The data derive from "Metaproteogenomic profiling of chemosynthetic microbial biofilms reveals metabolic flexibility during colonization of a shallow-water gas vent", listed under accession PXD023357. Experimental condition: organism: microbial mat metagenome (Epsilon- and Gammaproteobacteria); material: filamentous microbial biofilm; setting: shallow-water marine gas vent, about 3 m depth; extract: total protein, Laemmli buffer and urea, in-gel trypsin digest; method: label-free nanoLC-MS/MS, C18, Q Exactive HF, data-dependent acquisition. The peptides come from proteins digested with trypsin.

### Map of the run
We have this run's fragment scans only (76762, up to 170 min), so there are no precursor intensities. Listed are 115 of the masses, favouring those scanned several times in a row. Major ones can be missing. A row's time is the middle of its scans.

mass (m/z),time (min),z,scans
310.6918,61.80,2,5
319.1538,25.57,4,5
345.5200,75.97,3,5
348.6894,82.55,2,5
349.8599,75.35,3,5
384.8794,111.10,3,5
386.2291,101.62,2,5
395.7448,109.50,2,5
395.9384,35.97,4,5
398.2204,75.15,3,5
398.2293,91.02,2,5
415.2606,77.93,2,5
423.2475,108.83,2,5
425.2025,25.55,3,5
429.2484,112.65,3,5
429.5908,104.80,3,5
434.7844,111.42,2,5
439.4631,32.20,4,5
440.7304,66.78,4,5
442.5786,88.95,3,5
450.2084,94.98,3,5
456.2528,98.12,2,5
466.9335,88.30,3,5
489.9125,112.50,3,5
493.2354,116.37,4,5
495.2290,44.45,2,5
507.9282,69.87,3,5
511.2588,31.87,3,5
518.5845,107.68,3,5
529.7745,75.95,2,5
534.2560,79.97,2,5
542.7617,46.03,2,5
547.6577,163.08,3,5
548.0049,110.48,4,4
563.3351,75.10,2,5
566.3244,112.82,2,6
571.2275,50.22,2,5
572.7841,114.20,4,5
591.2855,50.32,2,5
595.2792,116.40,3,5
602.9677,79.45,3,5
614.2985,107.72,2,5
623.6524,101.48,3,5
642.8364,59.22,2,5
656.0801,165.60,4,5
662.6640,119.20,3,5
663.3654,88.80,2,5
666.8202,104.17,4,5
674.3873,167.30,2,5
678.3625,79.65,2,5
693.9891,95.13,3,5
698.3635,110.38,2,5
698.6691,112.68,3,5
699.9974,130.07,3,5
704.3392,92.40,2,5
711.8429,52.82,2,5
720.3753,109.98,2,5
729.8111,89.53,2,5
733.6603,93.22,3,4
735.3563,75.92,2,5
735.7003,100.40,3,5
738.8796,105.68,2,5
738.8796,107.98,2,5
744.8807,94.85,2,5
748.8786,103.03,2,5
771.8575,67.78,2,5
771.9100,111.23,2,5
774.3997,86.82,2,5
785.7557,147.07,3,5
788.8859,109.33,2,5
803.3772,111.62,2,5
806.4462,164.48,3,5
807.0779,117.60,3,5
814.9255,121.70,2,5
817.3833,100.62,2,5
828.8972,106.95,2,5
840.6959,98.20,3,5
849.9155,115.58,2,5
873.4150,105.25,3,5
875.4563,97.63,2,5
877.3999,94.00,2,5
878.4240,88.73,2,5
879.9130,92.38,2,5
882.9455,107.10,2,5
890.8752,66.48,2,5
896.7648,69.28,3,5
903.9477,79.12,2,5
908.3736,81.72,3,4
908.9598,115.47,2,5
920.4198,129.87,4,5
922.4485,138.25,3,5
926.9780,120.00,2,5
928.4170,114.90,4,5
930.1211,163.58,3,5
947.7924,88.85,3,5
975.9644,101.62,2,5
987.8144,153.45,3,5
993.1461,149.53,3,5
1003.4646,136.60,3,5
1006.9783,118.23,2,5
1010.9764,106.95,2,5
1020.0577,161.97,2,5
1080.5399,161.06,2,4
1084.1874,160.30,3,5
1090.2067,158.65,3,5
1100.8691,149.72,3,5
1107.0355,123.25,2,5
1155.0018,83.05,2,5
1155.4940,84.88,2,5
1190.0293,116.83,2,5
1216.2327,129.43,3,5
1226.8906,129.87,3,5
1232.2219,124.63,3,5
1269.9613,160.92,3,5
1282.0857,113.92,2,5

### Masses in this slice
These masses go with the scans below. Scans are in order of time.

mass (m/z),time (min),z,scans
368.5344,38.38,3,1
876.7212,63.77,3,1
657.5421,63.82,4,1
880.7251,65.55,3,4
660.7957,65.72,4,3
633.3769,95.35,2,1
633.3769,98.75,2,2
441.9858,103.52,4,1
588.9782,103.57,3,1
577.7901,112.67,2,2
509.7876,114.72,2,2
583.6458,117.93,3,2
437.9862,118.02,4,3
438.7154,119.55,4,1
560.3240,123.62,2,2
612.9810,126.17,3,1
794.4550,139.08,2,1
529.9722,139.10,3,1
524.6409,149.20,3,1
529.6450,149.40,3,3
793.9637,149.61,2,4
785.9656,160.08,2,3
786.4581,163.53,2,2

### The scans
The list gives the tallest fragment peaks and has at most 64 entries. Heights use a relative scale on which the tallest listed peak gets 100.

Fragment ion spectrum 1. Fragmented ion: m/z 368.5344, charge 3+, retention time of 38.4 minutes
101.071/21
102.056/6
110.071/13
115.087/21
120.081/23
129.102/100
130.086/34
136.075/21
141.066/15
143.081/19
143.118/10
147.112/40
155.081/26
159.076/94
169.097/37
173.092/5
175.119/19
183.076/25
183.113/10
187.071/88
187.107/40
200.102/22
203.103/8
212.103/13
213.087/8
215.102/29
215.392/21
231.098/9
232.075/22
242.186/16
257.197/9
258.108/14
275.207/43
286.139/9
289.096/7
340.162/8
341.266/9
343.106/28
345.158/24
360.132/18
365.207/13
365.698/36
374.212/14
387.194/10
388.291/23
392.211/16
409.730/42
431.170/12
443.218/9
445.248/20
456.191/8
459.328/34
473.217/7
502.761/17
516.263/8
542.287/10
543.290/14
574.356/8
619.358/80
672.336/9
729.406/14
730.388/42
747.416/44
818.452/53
Annotation: 129.102 is y1-H2O, 619.358 is y5, 818.452 is y7, 747.416 is y6, 275.207 is y2, 409.730 is y7++, 730.388 is y6-NH3, 187.107 is a2, 147.112 is y1, 365.698 is y6-NH3++, 130.086 is y1-NH3, 459.328 is y4, 215.102 is b2, 345.158 is C[+57.0215]AL internal, 388.291 is y3, 101.071 is imm(Q), 445.248 is y8++, 360.132 is AQC[+57.0215] internal, 502.761 is y9++, 374.212 is y6++, 258.108 is DAA internal, 431.170 is AAQC[+57.0215] internal, 286.139 is b3, 257.197 is y2-H2O, 473.217 is QC[+57.0215]AL internal
Peptide call: VDAAQC[+57.0215]ALKK, 99%

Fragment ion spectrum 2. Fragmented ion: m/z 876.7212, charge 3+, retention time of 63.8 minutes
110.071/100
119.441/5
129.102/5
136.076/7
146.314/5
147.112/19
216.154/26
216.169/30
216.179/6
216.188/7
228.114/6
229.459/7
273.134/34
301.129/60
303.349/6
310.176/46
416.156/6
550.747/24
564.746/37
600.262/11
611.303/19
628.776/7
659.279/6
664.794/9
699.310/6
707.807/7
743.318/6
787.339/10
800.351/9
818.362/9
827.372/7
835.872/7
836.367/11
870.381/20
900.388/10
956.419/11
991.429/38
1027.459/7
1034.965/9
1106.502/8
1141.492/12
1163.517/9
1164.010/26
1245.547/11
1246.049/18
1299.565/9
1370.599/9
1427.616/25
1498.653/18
Annotation: 110.071 is imm(H), 301.129 is b2, 310.176 is y2, 991.429 is b9, 564.746 is b10++, 273.134 is a2, 1164.010 is y23++ isotope, 1427.616 is y14, 870.381 is precursor-NH3+++, 147.112 is y1, 611.303 is y5, 1498.653 is y15, 1141.492 is y10, 956.419 is y8, 836.367 is b17++ isotope, 600.262 is b11++, 787.339 is b7, 900.388 is b18++, 1299.565 is y12, 800.351 is b16++, 1163.517 is y23++, 818.362 is y16++, 1370.599 is y13, 827.372 is y7, 707.807 is b14++, 628.776 is b12++, 835.872 is b17++, 136.076 is imm(Y), 1027.459 is y9, 699.310 is b14-NH3++, 416.156 is b3, 743.318 is b15++, 659.279 is b6, 129.102 is y1-H2O
Peptide call: HYDSGVQFGHAGASANAESETAEYK via the M+2 peak, 99%

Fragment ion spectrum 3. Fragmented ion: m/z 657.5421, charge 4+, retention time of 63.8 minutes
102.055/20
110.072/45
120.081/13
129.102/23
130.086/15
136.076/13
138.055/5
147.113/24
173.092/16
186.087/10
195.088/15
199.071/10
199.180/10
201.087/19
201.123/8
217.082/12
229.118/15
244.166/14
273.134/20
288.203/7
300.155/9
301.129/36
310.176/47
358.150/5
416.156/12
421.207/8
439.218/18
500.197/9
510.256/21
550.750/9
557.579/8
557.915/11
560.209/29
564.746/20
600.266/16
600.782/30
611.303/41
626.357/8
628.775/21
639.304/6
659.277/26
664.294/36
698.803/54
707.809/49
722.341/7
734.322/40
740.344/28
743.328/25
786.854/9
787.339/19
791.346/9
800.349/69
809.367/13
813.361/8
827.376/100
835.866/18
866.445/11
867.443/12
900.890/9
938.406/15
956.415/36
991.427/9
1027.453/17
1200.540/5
Annotation: 827.376 is y7, 800.349 is b16++, 698.803 is b14-H2O++, 707.809 is b14++, 310.176 is y2, 110.072 is imm(H), 611.303 is y5, 734.322 is b15-H2O++, 956.415 is y8, 301.129 is b2, 664.294 is b13++, 560.209 is b5, 740.344 is y6, 659.277 is b6, 743.328 is b15++, 147.113 is y1, 129.102 is y1-H2O, 628.775 is b12++, 510.256 is y4, 273.134 is a2, 564.746 is b10++, 102.055 is imm(E), 201.087 is AE internal, 787.339 is b7, 835.866 is b17++, 439.218 is y3, 1027.453 is y9, 173.092 is TA internal, 600.266 is b11++, 938.406 is y8-H2O, 195.088 is GH internal, 130.086 is y1-NH3, 809.367 is y7-H2O, 120.081 is imm(F), 136.076 is imm(Y), 217.082 is ES internal, 416.156 is b3, 557.915 is b17+++ isotope, 199.071 is ES-H2O internal, 186.087 is AN internal, 991.427 is b9, 791.346 is b16-H2O++, 421.207 is y3-H2O, 557.579 is b17+++, 722.341 is y6-H2O
Peptide call: HYDSGVQFGHAGASANAESETAEYK via the M+1 peak, 99%

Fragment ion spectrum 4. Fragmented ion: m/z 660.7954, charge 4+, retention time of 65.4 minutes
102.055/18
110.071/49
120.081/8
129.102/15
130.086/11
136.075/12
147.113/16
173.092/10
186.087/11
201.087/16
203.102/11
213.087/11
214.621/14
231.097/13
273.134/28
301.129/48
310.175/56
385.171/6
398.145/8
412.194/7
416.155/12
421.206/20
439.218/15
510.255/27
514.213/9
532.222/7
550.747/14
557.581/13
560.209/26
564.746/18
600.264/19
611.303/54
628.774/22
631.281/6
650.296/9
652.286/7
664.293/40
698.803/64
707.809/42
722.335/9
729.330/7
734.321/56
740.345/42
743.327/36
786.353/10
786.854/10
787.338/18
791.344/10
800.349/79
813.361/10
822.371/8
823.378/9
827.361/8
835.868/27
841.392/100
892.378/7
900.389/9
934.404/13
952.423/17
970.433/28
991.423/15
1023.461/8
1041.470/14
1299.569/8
Annotation: 841.392 is y7, 800.349 is b16++, 698.803 is b14-H2O++, 310.175 is y2, 734.321 is b15-H2O++, 611.303 is y5, 110.071 is imm(H), 301.129 is b2, 707.809 is b14++, 664.293 is b13++, 743.327 is b15++, 970.433 is y8, 273.134 is a2, 510.255 is y4, 835.868 is b17++, 560.209 is b5, 628.774 is b12++, 421.206 is y3-H2O, 600.264 is b11++, 564.746 is b10++, 102.055 is imm(E), 787.338 is b7, 952.423 is y8-H2O, 147.113 is y1, 201.087 is AE internal, 991.423 is b9, 129.102 is y1-H2O, 439.218 is y3, 1041.470 is y9, 557.581 is b17+++, 231.097 is SE[+14.0157] internal, 934.404 is b8, 416.155 is b3, 136.075 is imm(Y), 213.087 is SE[+14.0157]-H2O internal, 186.087 is AN internal, 130.086 is y1-NH3, 203.102 is SE[+14.0157]-CO internal, 173.092 is TA internal, 791.344 is b16-H2O++, 823.378 is y7-H2O, 900.389 is b18++, 120.081 is imm(F), 398.145 is b3-H2O, 827.361 is b17-NH3++, 1023.461 is y9-H2O, 412.194 is y7-H2O++
Peptide call: HYDSGVQFGHAGASANAESE[+14.0157]TAEYK, 40%; or HYDSGVQFGHAGASANAE[+14.0157]SETAEYK, 10%
Localization is not certain.

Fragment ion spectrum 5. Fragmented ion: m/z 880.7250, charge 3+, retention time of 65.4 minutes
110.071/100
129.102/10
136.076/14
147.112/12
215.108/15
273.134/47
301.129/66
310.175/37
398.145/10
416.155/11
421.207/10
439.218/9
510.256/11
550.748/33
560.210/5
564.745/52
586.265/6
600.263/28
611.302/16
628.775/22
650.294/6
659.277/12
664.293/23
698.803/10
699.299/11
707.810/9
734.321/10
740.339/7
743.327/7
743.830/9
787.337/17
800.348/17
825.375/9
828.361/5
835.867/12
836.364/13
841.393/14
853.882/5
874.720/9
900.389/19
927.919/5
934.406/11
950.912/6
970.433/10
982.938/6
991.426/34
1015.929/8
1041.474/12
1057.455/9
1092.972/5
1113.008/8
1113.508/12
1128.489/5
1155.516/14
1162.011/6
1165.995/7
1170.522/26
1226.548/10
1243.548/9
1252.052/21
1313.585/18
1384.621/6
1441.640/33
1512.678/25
Annotation: -
Peptide call: no peptide assigned

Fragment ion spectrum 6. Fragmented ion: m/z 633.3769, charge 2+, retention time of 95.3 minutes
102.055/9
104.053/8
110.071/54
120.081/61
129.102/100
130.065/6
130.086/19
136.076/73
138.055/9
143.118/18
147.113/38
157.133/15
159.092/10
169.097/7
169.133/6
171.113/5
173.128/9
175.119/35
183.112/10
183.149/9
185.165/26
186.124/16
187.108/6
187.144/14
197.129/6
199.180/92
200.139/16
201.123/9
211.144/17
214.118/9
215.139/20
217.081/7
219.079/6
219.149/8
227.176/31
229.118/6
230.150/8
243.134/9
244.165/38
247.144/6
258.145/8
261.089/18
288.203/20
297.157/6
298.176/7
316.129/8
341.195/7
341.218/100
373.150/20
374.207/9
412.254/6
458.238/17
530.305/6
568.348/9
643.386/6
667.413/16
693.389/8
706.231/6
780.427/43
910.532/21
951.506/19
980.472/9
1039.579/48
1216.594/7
Annotation: 341.218 is y3, 129.102 is y1-H2O, 199.180 is a2, 1039.579 is y10, 147.113 is y1, 244.165 is y2, 227.176 is b2, 910.532 is y9, 130.086 is y1-NH3, 667.413 is y6, 102.055 is imm(E), 568.348 is y5
Peptide call: IIEGSVVNIPPK, 99%

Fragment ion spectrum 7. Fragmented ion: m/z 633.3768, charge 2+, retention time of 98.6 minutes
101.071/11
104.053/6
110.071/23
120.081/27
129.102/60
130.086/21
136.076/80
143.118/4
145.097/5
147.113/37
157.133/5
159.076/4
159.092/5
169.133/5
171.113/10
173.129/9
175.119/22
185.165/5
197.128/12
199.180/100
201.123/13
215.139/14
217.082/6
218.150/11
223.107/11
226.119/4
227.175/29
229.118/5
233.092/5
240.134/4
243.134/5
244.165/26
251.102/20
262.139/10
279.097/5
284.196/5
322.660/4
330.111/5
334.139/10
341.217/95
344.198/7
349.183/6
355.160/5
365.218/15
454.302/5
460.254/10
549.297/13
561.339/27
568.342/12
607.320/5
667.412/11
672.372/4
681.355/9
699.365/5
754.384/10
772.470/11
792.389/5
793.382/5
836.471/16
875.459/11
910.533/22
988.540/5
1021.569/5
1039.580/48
The same precursor as scan 6, but 3 min later. Recurring here: that scan's b2, y1, y2, y3, y5, y6, y9 and y10.
Annotation: 199.180 is a2, 341.217 is y3, 129.102 is y1-H2O, 1039.580 is y10, 147.113 is y1, 227.175 is b2, 244.165 is y2, 910.533 is y9, 130.086 is y1-NH3, 215.139 is IE-CO internal, 568.342 is y5, 667.412 is y6, 454.302 is y4, 243.134 is IE internal, 1021.569 is y10-H2O
Peptide call: IIEGSVVNIPPK, 99%
Further peaks fit a co-eluting peptide: YSTAGKDSVLDAQPVFAK, charge 3, m/z 633.00; its peaks: 218.150 is y2, 251.102 is b2, 365.218 is y3, 561.339 is y5, 875.459 is y8, 988.540 is y9

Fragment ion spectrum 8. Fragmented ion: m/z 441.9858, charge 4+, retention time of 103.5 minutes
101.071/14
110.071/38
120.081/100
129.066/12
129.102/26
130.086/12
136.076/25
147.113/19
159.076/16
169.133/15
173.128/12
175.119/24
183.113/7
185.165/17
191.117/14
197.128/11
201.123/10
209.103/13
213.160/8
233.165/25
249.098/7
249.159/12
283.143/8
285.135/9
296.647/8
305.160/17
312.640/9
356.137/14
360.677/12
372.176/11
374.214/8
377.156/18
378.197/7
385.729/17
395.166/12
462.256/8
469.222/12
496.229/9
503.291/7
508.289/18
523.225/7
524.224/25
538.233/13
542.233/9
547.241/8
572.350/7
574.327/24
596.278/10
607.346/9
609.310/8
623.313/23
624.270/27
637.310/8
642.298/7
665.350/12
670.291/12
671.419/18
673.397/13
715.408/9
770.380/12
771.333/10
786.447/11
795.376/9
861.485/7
Annotation: 110.071 is imm(H), 136.076 is imm(Y), 175.119 is y1, 101.071 is imm(Q), 356.137 is b3, 209.103 is b2, 469.222 is b4, 786.447 is y7, 715.408 is y6, 462.256 is y8++, 374.214 is y3
Peptide call: AHM[+15.9949]LLPYHALIDQAR, 99%

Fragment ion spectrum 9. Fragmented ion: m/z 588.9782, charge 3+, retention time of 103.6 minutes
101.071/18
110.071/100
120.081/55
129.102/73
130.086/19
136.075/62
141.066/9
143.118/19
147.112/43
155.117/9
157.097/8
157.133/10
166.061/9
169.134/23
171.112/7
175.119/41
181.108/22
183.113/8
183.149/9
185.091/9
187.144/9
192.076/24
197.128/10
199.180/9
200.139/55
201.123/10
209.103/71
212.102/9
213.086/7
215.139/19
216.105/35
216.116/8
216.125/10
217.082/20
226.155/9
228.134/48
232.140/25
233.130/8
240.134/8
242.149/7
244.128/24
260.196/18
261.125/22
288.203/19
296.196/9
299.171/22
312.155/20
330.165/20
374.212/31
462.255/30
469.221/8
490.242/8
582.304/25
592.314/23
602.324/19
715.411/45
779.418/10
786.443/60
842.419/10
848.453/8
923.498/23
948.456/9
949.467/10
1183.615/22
Same neutral mass as scan 8, in a different charge state and at about the same time. The peaks in common include that scan's b2, b4, y1, y3, y6, y7 and y8++.
Annotation: 110.071 is imm(H), 209.103 is b2, 136.075 is imm(Y), 786.443 is y7, 715.411 is y6, 175.119 is y1, 374.212 is y3, 462.255 is y8++, 582.304 is b5, 923.498 is y8, 592.314 is y10++, 1183.615 is y10, 181.108 is a2, 261.125 is M[+15.9949]L internal, 602.324 is y5, 101.071 is imm(Q), 842.419 is b7, 490.242 is b8++, 233.130 is M[+15.9949]L-CO internal, 469.221 is b4
Peptide call: AHM[+15.9949]LLPYHALIDQAR, 99%

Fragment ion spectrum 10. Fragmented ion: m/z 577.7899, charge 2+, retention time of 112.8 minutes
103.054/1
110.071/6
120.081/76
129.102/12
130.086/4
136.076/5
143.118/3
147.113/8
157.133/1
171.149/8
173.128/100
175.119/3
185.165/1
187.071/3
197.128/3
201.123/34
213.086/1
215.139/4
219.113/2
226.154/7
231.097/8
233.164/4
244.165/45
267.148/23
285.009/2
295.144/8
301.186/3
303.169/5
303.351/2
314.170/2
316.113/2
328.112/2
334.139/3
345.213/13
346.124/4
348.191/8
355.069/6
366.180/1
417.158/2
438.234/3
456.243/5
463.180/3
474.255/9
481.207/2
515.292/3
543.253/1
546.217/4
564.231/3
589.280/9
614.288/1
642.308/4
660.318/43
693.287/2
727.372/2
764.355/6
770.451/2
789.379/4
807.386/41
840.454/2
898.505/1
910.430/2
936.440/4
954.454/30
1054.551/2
Annotation: 173.128 is a2, 120.081 is imm(F), 244.165 is y2, 660.318 is y6, 807.386 is y7, 201.123 is b2, 954.454 is y8, 345.213 is y3, 129.102 is y1-H2O, 589.280 is y5, 474.255 is y4, 348.191 is b3, 147.113 is y1, 231.097 is ET internal, 295.144 is y5++, 226.154 is y2-H2O, 456.243 is y4-H2O, 130.086 is y1-NH3, 936.440 is y8-H2O, 789.379 is y7-H2O, 642.308 is y6-H2O, 346.124 is DET internal, 334.139 is FAD internal, 187.071 is AD internal, 463.180 is FADE internal, 481.207 is FFAD internal, 316.113 is ADE internal, 328.112 is DET-H2O internal, 219.113 is FA internal, 417.158 is ADET internal, 366.180 is FFA internal, 213.086 is ET-H2O internal
Peptide call: SLFFADETPK, 99%

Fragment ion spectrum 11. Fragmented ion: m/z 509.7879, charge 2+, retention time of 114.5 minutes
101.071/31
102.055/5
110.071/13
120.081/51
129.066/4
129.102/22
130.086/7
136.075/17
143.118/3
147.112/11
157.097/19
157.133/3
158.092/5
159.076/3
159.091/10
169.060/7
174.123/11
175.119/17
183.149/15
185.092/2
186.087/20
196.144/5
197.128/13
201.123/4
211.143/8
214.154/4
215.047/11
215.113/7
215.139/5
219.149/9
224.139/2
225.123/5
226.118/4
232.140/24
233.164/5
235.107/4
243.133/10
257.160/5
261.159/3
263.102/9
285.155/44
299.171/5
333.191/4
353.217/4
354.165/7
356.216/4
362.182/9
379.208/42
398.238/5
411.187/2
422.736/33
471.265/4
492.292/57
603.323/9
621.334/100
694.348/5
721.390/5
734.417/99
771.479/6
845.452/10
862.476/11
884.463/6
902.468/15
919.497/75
Annotation: 621.334 is y5, 734.417 is y6, 919.497 is y8, 492.292 is y4, 120.081 is imm(F), 285.155 is b3, 379.208 is y3, 422.736 is y7-H2O++, 101.071 is imm(Q), 232.140 is y2, 129.102 is a2, 186.087 is GQ internal, 157.097 is b2, 175.119 is y1, 902.468 is y8-NH3, 862.476 is y7, 243.133 is LE internal, 845.452 is y7-NH3, 362.182 is y3-NH3, 603.323 is y5-H2O, 215.113 is y2-NH3, 299.171 is GQL internal, 225.123 is LE-H2O internal, 257.160 is a3, 158.092 is y1-NH3, 233.164 is LF-CO internal, 102.055 is imm(E), 215.139 is LE-CO internal, 398.238 is b4, 356.216 is LEL internal, 261.159 is LF internal
Peptide call: VGQLELFGR, 90%; or VGQIELFGR, 10%
These differ only by I and L, which have the same mass.

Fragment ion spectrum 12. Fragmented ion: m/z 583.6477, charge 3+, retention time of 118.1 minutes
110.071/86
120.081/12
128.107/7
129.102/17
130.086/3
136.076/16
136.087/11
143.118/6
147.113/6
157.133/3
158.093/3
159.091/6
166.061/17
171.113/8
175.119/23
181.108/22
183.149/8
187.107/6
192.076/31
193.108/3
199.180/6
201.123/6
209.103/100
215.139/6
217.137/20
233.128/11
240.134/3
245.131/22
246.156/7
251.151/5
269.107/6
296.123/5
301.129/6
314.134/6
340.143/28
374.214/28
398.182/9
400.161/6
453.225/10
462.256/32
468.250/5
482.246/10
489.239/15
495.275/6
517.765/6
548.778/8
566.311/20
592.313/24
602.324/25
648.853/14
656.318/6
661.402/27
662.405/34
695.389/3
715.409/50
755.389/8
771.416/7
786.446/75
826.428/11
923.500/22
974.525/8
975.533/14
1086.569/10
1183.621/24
Compared with scan 9, this peptide measures about 15.99 Da lighter. Shared peaks include that scan's y3, y5, y6, y7, y8, y8++, y10 and y10++. Moved by the same mass, divided by the ion's charge: that scan's b4 to 453.225, b5 to 566.311, b7 to 826.428, b8++ to 482.246.
Annotation: 209.103 is b2, 110.071 is imm(H), 786.446 is y7, 715.409 is y6, 462.256 is y8++, 340.143 is b3, 374.214 is y3, 602.324 is y5, 592.313 is y10++, 1183.621 is y10, 175.119 is y1, 181.108 is a2, 923.500 is y8, 245.131 is ML internal, 566.311 is b5, 217.137 is ML-CO internal, 136.076 is imm(Y), 489.239 is y4, 648.853 is y11++, 826.428 is b7, 453.225 is b4, 1086.569 is y9, 482.246 is b8++, 398.182 is PYH internal, 246.156 is y2, 495.275 is HMLL internal, 269.107 is HM internal, 301.129 is YH internal, 517.765 is b9++, 158.093 is y1-NH3, 695.389 is PYHALI internal
Peptide call: AHMLLPYHALIDQAR, 99%

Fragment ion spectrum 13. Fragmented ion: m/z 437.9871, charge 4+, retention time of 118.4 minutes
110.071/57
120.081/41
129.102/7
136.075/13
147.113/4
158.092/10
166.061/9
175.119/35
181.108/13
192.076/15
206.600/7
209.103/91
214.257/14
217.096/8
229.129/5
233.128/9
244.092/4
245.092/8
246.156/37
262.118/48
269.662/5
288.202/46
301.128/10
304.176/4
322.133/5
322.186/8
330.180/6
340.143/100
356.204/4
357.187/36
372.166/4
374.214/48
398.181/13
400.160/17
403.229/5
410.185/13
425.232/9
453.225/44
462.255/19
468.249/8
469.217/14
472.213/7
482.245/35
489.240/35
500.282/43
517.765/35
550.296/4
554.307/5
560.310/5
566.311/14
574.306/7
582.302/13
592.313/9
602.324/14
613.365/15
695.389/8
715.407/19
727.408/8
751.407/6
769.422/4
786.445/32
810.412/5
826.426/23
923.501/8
The same neutral mass as scan 12, in a different charge state and at about the same time. Shared peaks include that scan's y3, y4, y5, y6, y7, y8, y8++ and y10++.
Annotation: 340.143 is b3, 209.103 is b2, 110.071 is imm(H), 374.214 is y3, 453.225 is b4, 246.156 is y2, 357.187 is y3-NH3, 482.245 is b8++, 175.119 is y1, 489.240 is y4, 517.765 is b9++, 786.445 is y7, 826.426 is b7, 715.407 is y6, 462.255 is y8++, 566.311 is b5, 469.217 is PYHA internal, 602.324 is y5, 398.181 is PYH internal, 582.302 is PYHAL internal, 181.108 is a2, 136.075 is imm(Y), 301.128 is YH internal, 158.092 is y1-NH3, 425.232 is a4, 592.313 is y10++, 322.186 is HAL internal, 695.389 is PYHALI internal, 923.501 is y8, 472.213 is y4-NH3, 574.306 is b10++, 322.133 is b3-H2O, 229.129 is y2-NH3, 769.422 is y7-NH3, 356.204 is y3-H2O, 372.166 is YHA internal, 244.092 is DQ internal
Peptide call: AHMLLPYHALIDQAR, 99%

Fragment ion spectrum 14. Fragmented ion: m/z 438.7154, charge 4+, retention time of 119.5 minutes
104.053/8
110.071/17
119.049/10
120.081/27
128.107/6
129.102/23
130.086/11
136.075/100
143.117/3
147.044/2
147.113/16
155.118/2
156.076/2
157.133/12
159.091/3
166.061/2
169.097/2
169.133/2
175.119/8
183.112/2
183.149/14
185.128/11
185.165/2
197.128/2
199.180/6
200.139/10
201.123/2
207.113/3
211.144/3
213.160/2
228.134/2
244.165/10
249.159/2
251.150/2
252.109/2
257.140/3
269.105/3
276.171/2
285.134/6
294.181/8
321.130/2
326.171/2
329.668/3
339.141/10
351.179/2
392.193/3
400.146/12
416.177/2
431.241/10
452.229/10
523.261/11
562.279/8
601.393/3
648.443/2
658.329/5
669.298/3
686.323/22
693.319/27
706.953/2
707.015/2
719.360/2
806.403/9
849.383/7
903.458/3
Annotation: 136.075 is imm(Y), 120.081 is imm(F), 693.319 is y5, 129.102 is y1-H2O, 686.323 is b6, 110.071 is imm(H), 147.113 is y1, 183.149 is PI-CO internal, 157.133 is IA-CO internal, 400.146 is MMH internal, 130.086 is y1-NH3, 185.128 is IA internal, 339.141 is SNH internal, 431.241 is y3, 452.229 is y7++, 806.403 is y6, 562.279 is y4, 294.181 is y2, 104.053 is imm(M), 849.383 is b7, 285.134 is HF internal, 658.329 is a6, 903.458 is y7, 257.140 is HF-CO internal, 669.298 is b6-NH3, 269.105 is MH internal, 211.144 is PI internal, 251.150 is HI internal, 416.177 is MHF internal, 252.109 is NH internal, 276.171 is y2-H2O, 321.130 is SNH-H2O internal
Peptide call: YSNHIAYPIMMHFK, 99%

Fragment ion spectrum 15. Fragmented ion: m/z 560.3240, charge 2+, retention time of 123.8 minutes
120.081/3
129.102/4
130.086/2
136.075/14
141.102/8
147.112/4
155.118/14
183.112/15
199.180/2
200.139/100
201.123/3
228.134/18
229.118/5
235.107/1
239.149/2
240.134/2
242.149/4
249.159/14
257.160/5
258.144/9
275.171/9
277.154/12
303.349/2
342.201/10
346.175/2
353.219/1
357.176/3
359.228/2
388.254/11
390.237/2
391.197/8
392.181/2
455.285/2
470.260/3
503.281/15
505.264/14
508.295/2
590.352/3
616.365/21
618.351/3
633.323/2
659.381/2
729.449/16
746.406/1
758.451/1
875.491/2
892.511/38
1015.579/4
Annotation: 200.139 is a2, 892.511 is y7, 616.365 is y5, 228.134 is b2, 729.449 is y6, 503.281 is y4, 505.264 is YIID internal, 249.159 is IY-CO internal, 136.075 is imm(Y), 277.154 is IY internal, 388.254 is y3, 342.201 is IID internal, 258.144 is y2-NH3, 275.171 is y2, 391.197 is b3, 257.160 is y2-H2O, 229.118 is ID internal, 242.149 is LQ internal, 147.112 is y1, 129.102 is y1-H2O, 470.260 is IDLQ internal, 357.176 is DLQ internal, 201.123 is ID-CO internal, 390.237 is IYI internal, 130.086 is y1-NH3, 455.285 is IIDL internal, 875.491 is y7-NH3
Peptide call: NIYIIDLQK, 99%

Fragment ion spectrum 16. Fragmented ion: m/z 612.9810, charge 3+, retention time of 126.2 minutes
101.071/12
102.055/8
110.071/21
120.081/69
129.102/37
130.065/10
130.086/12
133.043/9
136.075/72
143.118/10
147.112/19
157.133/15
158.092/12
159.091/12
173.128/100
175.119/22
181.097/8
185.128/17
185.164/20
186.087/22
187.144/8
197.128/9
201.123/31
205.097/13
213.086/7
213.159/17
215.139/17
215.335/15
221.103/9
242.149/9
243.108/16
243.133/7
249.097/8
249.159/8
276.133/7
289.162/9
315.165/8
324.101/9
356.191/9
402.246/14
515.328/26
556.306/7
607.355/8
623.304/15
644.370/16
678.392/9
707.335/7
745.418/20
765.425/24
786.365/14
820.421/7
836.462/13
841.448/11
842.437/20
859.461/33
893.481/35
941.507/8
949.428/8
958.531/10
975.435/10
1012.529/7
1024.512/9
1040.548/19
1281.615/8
Annotation: 173.128 is a2, 136.075 is imm(Y), 859.461 is y7, 201.123 is b2, 515.328 is y4, 175.119 is y1, 745.418 is y6, 842.437 is y7-NH3, 644.370 is y5, 243.108 is NAG internal, 402.246 is y3, 158.092 is y1-NH3, 841.448 is y7-H2O, 958.531 is y8, 289.162 is y2, 133.043 is imm(C(cam)), 356.191 is NAGI internal, 242.149 is AGI internal, 315.165 is b3, 1281.615 is y10, 941.507 is y8-NH3, 102.055 is imm(E), 556.306 is b6
Peptide call: TVNAGIYC[+57.0215]VNTELLNR, 99%

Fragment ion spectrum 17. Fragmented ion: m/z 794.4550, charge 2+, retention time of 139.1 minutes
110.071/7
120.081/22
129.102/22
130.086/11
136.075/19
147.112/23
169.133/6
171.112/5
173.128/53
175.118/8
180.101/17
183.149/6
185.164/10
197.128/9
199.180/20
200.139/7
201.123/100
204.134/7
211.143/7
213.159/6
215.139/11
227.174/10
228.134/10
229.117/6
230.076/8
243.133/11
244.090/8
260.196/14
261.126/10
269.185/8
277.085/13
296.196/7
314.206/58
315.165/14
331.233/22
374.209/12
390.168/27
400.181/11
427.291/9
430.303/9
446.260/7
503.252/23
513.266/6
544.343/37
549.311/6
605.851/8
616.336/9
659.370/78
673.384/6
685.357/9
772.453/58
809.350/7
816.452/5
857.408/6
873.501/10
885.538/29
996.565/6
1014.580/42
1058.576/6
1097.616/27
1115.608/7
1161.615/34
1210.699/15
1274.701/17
Annotation: 201.123 is b2, 659.370 is y6, 314.206 is b3, 772.453 is y7, 173.128 is a2, 1014.580 is y9, 544.343 is y5, 1161.615 is y10, 885.538 is y8, 390.168 is IM[+15.9949]E internal, 1097.616 is y10-CH4SO, 147.112 is y1, 503.252 is IIM[+15.9949]E internal, 129.102 is y1-H2O, 331.233 is y3, 199.180 is II-CO internal, 1274.701 is y11, 1210.699 is y11-CH4SO, 260.196 is y2, 277.085 is M[+15.9949]E internal, 374.209 is IIM[+15.9949] internal, 243.133 is EL internal, 130.086 is y1-NH3, 400.181 is N[+0.9840]NVA internal, 215.139 is EL-CO internal, 227.174 is II internal, 261.126 is IM[+15.9949] internal, 185.164 is VI-CO internal, 685.357 is b6-H2O, 427.291 is b4, 430.303 is y4, 230.076 is N[+0.9840]N internal, 296.196 is b3-H2O, 996.565 is y9-H2O, 213.159 is VI internal, 229.117 is IN[+0.9840] internal, 171.112 is VA internal, 816.452 is b7
Peptide call: TVIIM[+15.9949]ELIN[+0.9840]NVALK, 95%

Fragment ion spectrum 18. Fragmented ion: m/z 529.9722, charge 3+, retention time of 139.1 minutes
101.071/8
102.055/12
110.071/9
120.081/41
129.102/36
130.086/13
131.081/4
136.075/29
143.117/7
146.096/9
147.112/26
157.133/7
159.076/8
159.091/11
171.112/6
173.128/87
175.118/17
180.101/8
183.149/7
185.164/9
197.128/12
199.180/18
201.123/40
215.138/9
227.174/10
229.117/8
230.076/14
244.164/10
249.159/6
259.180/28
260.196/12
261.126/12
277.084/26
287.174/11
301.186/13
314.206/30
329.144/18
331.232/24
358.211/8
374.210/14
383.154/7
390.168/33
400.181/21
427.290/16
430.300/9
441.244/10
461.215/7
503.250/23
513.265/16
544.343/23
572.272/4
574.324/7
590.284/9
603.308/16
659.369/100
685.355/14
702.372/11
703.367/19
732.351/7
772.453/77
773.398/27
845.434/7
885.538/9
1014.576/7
Same neutral mass as scan 17, at another charge and at about the same time. Recurring here: that scan's y2, y3, y4, y5, y6, y7, y8 and y9.
Annotation: 659.369 is y6, 173.128 is a2, 772.453 is y7, 201.123 is b2, 129.102 is y1-H2O, 390.168 is IM[+15.9949]E internal, 314.206 is b3, 277.084 is M[+15.9949]E internal, 147.112 is y1, 331.232 is y3, 544.343 is y5, 503.250 is IIM[+15.9949]E internal, 400.181 is N[+0.9840]NVA internal, 703.367 is b6, 329.144 is N[+0.9840]NV internal, 199.180 is II-CO internal, 427.290 is b4, 230.076 is N[+0.9840]N internal, 685.355 is b6-H2O, 374.210 is IIM[+15.9949] internal, 130.086 is y1-NH3, 102.055 is imm(E), 260.196 is y2, 261.126 is IM[+15.9949] internal, 227.174 is II internal, 430.300 is y4, 885.538 is y8, 229.117 is IN[+0.9840] internal, 1014.576 is y9, 574.324 is b5, 143.117 is VA-CO internal, 171.112 is VA internal
Peptide call: TVIIM[+15.9949]ELIN[+0.9840]NVALK, 95%

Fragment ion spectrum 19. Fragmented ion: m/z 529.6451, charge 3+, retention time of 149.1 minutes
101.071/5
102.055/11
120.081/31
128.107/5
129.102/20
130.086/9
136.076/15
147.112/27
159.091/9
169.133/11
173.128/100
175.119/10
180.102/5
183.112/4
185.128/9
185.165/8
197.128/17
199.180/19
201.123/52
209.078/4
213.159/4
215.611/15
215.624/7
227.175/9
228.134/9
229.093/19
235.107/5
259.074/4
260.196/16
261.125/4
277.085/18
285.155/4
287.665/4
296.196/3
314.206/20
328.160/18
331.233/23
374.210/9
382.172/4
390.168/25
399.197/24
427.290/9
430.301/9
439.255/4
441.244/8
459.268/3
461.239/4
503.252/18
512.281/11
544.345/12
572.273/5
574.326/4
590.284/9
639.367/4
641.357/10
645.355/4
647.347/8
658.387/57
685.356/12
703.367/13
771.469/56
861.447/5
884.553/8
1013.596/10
Relative to scan 18, the neutral mass is about 0.98 Da lighter. Recurring here: that scan's b4, b5, b6, y1, y2, y3, y4 and y5. Moved by the same mass: scan 18's y6 to 658.387, y7 to 771.469, y8 to 884.553, y9 to 1013.596.
Annotation: 173.128 is a2, 658.387 is y6, 771.469 is y7, 201.123 is b2, 147.112 is y1, 390.168 is IM[+15.9949]E internal, 399.197 is NNVA internal, 331.233 is y3, 129.102 is y1-H2O, 314.206 is b3, 199.180 is II-CO internal, 229.093 is NN internal, 277.085 is M[+15.9949]E internal, 328.160 is NNV internal, 503.252 is IIM[+15.9949]E internal, 260.196 is y2, 703.367 is b6, 685.356 is b6-H2O, 544.345 is y5, 102.055 is imm(E), 641.357 is y6-NH3, 1013.596 is y9, 374.210 is IIM[+15.9949] internal, 130.086 is y1-NH3, 228.134 is IN internal, 427.290 is b4, 185.128 is AL internal, 227.175 is II internal, 430.301 is y4, 441.244 is INNV internal, 185.165 is VI-CO internal, 884.553 is y8, 213.159 is VI internal, 183.112 is b2-H2O, 285.155 is NVA internal, 574.326 is b5, 639.367 is b6-CH4SO, 259.074 is M[+15.9949]E-H2O internal, 261.125 is IM[+15.9949] internal, 296.196 is b3-H2O
Peptide call: TVIIM[+15.9949]ELINNVALK, 99%

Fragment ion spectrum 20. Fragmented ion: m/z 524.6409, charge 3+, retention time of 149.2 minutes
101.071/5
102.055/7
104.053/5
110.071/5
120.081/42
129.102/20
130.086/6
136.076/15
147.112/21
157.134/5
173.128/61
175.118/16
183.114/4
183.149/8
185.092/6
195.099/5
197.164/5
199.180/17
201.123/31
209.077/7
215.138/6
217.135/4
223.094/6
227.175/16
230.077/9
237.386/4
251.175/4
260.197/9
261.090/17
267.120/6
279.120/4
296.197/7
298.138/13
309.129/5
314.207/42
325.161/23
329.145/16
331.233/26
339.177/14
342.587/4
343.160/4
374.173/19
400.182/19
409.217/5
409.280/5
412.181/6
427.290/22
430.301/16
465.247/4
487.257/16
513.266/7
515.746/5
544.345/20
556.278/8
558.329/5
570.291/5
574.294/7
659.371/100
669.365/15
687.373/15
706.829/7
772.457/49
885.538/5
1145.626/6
Against scan 18, the neutral mass is about 15.99 Da lighter. Recurring here: that scan's y1, y2, y3, y4, y5, y6, y7 and y8. Moved by the same mass: that scan's b5 to 558.329, b6 to 687.373.
Annotation: 659.371 is y6, 173.128 is a2, 772.457 is y7, 314.207 is b3, 201.123 is b2, 331.233 is y3, 427.290 is b4, 147.112 is y1, 129.102 is y1-H2O, 544.345 is y5, 374.173 is IME internal, 400.182 is N[+0.9840]NVA internal, 199.180 is II-CO internal, 261.090 is ME internal, 227.175 is II internal, 430.301 is y4, 487.257 is IIME internal, 329.145 is N[+0.9840]NV internal, 687.373 is b6, 669.365 is b6-H2O, 260.197 is y2, 230.077 is N[+0.9840]N internal, 102.055 is imm(E), 296.197 is b3-H2O, 130.086 is y1-NH3, 1145.626 is y10, 885.538 is y8, 409.280 is b4-H2O, 558.329 is b5, 104.053 is imm(M), 343.160 is IN[+0.9840]N internal, 183.114 is b2-H2O
Peptide call: TVIIMELIN[+0.9840]NVALK, 95%

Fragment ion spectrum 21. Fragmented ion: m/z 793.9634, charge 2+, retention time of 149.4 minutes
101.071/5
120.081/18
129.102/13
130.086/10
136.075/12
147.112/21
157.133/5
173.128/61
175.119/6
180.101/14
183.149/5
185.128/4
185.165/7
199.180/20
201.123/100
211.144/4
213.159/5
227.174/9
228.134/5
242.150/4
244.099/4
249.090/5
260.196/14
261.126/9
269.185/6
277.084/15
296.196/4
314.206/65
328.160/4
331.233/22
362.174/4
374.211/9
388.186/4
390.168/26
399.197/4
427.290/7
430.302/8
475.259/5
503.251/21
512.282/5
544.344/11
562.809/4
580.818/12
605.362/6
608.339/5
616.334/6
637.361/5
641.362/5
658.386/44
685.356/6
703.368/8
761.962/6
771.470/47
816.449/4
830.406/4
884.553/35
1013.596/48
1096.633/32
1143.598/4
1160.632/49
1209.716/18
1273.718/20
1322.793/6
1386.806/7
Same neutral mass as scan 19, at another charge and at about the same time. Recurring here: scan 19's y2, y3, y4, y5, y6, y7, y8 and y9.
Annotation: 201.123 is b2, 314.206 is b3, 173.128 is a2, 1160.632 is y10, 1013.596 is y9, 771.470 is y7, 658.386 is y6, 884.553 is y8, 1096.633 is y10-CH4SO, 390.168 is IM[+15.9949]E internal, 331.233 is y3, 147.112 is y1, 503.251 is IIM[+15.9949]E internal, 199.180 is II-CO internal, 1273.718 is y11, 1209.716 is y11-CH4SO, 277.084 is M[+15.9949]E internal, 260.196 is y2, 129.102 is y1-H2O, 580.818 is y10++, 544.344 is y5, 130.086 is y1-NH3, 374.211 is IIM[+15.9949] internal, 227.174 is II internal, 261.126 is IM[+15.9949] internal, 703.368 is b6, 430.302 is y4, 427.290 is b4, 1386.806 is y12, 185.165 is VI-CO internal, 685.356 is b6-H2O, 1322.793 is y12-CH4SO, 605.362 is y11-CH4SO++, 761.962 is precursor-CH4SO++, 157.133 is AL-CO internal, 637.361 is y11++, 213.159 is VI internal, 228.134 is IN internal, 249.090 is M[+15.9949]E-CO internal, 641.362 is y6-NH3, 296.196 is b3-H2O, 399.197 is NNVA internal, 328.160 is NNV internal, 1143.598 is y10-NH3, 816.449 is b7, 185.128 is AL internal
Peptide call: TVIIM[+15.9949]ELINNVALK, 99%

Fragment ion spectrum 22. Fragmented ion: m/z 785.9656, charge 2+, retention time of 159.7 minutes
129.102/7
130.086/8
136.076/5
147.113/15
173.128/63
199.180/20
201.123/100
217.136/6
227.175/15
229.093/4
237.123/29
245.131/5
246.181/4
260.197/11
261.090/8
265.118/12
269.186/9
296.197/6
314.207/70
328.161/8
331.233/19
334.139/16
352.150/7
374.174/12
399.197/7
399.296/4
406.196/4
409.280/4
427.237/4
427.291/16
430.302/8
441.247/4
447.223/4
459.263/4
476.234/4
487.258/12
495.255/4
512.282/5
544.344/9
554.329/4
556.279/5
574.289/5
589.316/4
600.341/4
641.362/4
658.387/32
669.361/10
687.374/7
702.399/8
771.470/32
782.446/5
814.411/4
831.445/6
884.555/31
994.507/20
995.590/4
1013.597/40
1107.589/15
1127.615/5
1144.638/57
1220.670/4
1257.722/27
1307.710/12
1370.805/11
Compared with scan 20, this peptide measures about 0.98 Da lighter. Recurring here: scan 20's b3, b4, b6, y1, y2, y3, y4 and y5. Moved by the same mass: that scan's y6 to 658.387, y7 to 771.470, y8 to 884.555, y10 to 1144.638.
Annotation: 201.123 is b2, 314.207 is b3, 173.128 is a2, 1144.638 is y10, 1013.597 is y9, 771.470 is y7, 658.387 is y6, 884.555 is y8, 1257.722 is y11, 199.180 is II-CO internal, 331.233 is y3, 427.291 is b4, 227.175 is II internal, 147.113 is y1, 374.174 is IME internal, 487.258 is IIME internal, 260.197 is y2, 1370.805 is y12, 669.361 is b6-H2O, 544.344 is y5, 430.302 is y4, 328.161 is NNV internal, 130.086 is y1-NH3, 261.090 is ME internal, 129.102 is y1-H2O, 687.374 is b6, 399.197 is NNVA internal, 296.197 is b3-H2O, 217.136 is IM-CO internal, 245.131 is IM internal, 782.446 is b7-H2O, 1127.615 is y10-NH3, 409.280 is b4-H2O, 641.362 is y6-NH3, 399.296 is a4, 441.247 is INNV internal, 995.590 is y9-H2O, 229.093 is NN internal
Peptide call: TVIIMELINNVALK, 99%

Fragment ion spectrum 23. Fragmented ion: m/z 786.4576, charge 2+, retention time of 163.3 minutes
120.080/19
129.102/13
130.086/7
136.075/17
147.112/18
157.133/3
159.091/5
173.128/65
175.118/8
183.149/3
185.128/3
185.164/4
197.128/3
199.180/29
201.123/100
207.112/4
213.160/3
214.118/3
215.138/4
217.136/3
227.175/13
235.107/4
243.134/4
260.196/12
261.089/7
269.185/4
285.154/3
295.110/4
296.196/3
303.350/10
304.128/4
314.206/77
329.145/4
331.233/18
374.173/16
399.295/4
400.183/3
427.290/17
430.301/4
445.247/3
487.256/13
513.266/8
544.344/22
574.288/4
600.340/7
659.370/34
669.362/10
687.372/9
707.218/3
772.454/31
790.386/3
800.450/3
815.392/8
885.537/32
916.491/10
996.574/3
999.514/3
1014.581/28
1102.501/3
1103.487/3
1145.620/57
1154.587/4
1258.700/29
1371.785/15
The same neutral mass as scan 20, in a different charge state, but 14 min later. The peaks in common include scan 20's y2, y3, y4, y5, y6, y7, y8 and y10.
Annotation: 201.123 is b2, 314.206 is b3, 173.128 is a2, 1145.620 is y10, 659.370 is y6, 885.537 is y8, 772.454 is y7, 1258.700 is y11, 199.180 is II-CO internal, 1014.581 is y9, 544.344 is y5, 147.112 is y1, 331.233 is y3, 427.290 is b4, 374.173 is IME internal, 1371.785 is y12, 487.256 is IIME internal, 227.175 is II internal, 129.102 is y1-H2O, 260.196 is y2, 669.362 is b6-H2O, 687.372 is b6, 261.089 is ME internal, 130.086 is y1-NH3, 430.301 is y4, 185.164 is VI-CO internal, 399.295 is a4, 243.134 is EL internal, 329.145 is N[+0.9840]NV internal, 215.138 is EL-CO internal, 400.183 is N[+0.9840]NVA internal, 996.574 is y9-H2O, 185.128 is AL internal, 157.133 is AL-CO internal, 800.450 is b7, 214.118 is NV internal, 285.154 is NVA internal, 296.196 is b3-H2O, 213.160 is VI internal
Peptide call: TVIIMELIN[+0.9840]NVALK, 95%

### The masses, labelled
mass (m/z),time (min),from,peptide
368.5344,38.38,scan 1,VDAAQC[+57.0215]ALKK
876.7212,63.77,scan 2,HYDSGVQFGHAGASANAESETAEYK via the M+2 peak
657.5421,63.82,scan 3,HYDSGVQFGHAGASANAESETAEYK via the M+1 peak
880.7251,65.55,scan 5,unlabelled
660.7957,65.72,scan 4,HYDSGVQFGHAGASANAESE[+14.0157]TAEYK (only a guess)
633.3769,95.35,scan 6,IIEGSVVNIPPK
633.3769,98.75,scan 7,IIEGSVVNIPPK
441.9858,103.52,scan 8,AHM[+15.9949]LLPYHALIDQAR
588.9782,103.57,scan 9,AHM[+15.9949]LLPYHALIDQAR
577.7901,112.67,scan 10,SLFFADETPK
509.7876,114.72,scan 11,VGQLELFGR
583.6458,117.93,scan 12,AHMLLPYHALIDQAR
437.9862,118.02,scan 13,AHMLLPYHALIDQAR
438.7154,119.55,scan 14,YSNHIAYPIMMHFK
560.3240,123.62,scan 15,NIYIIDLQK
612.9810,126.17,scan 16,TVNAGIYC[+57.0215]VNTELLNR
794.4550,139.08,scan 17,TVIIM[+15.9949]ELIN[+0.9840]NVALK
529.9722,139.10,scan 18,TVIIM[+15.9949]ELIN[+0.9840]NVALK
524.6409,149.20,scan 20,TVIIMELIN[+0.9840]NVALK
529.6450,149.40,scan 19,TVIIM[+15.9949]ELINNVALK
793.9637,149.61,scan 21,TVIIM[+15.9949]ELINNVALK
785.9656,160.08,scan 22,TVIIMELINNVALK
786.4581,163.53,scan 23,TVIIMELIN[+0.9840]NVALK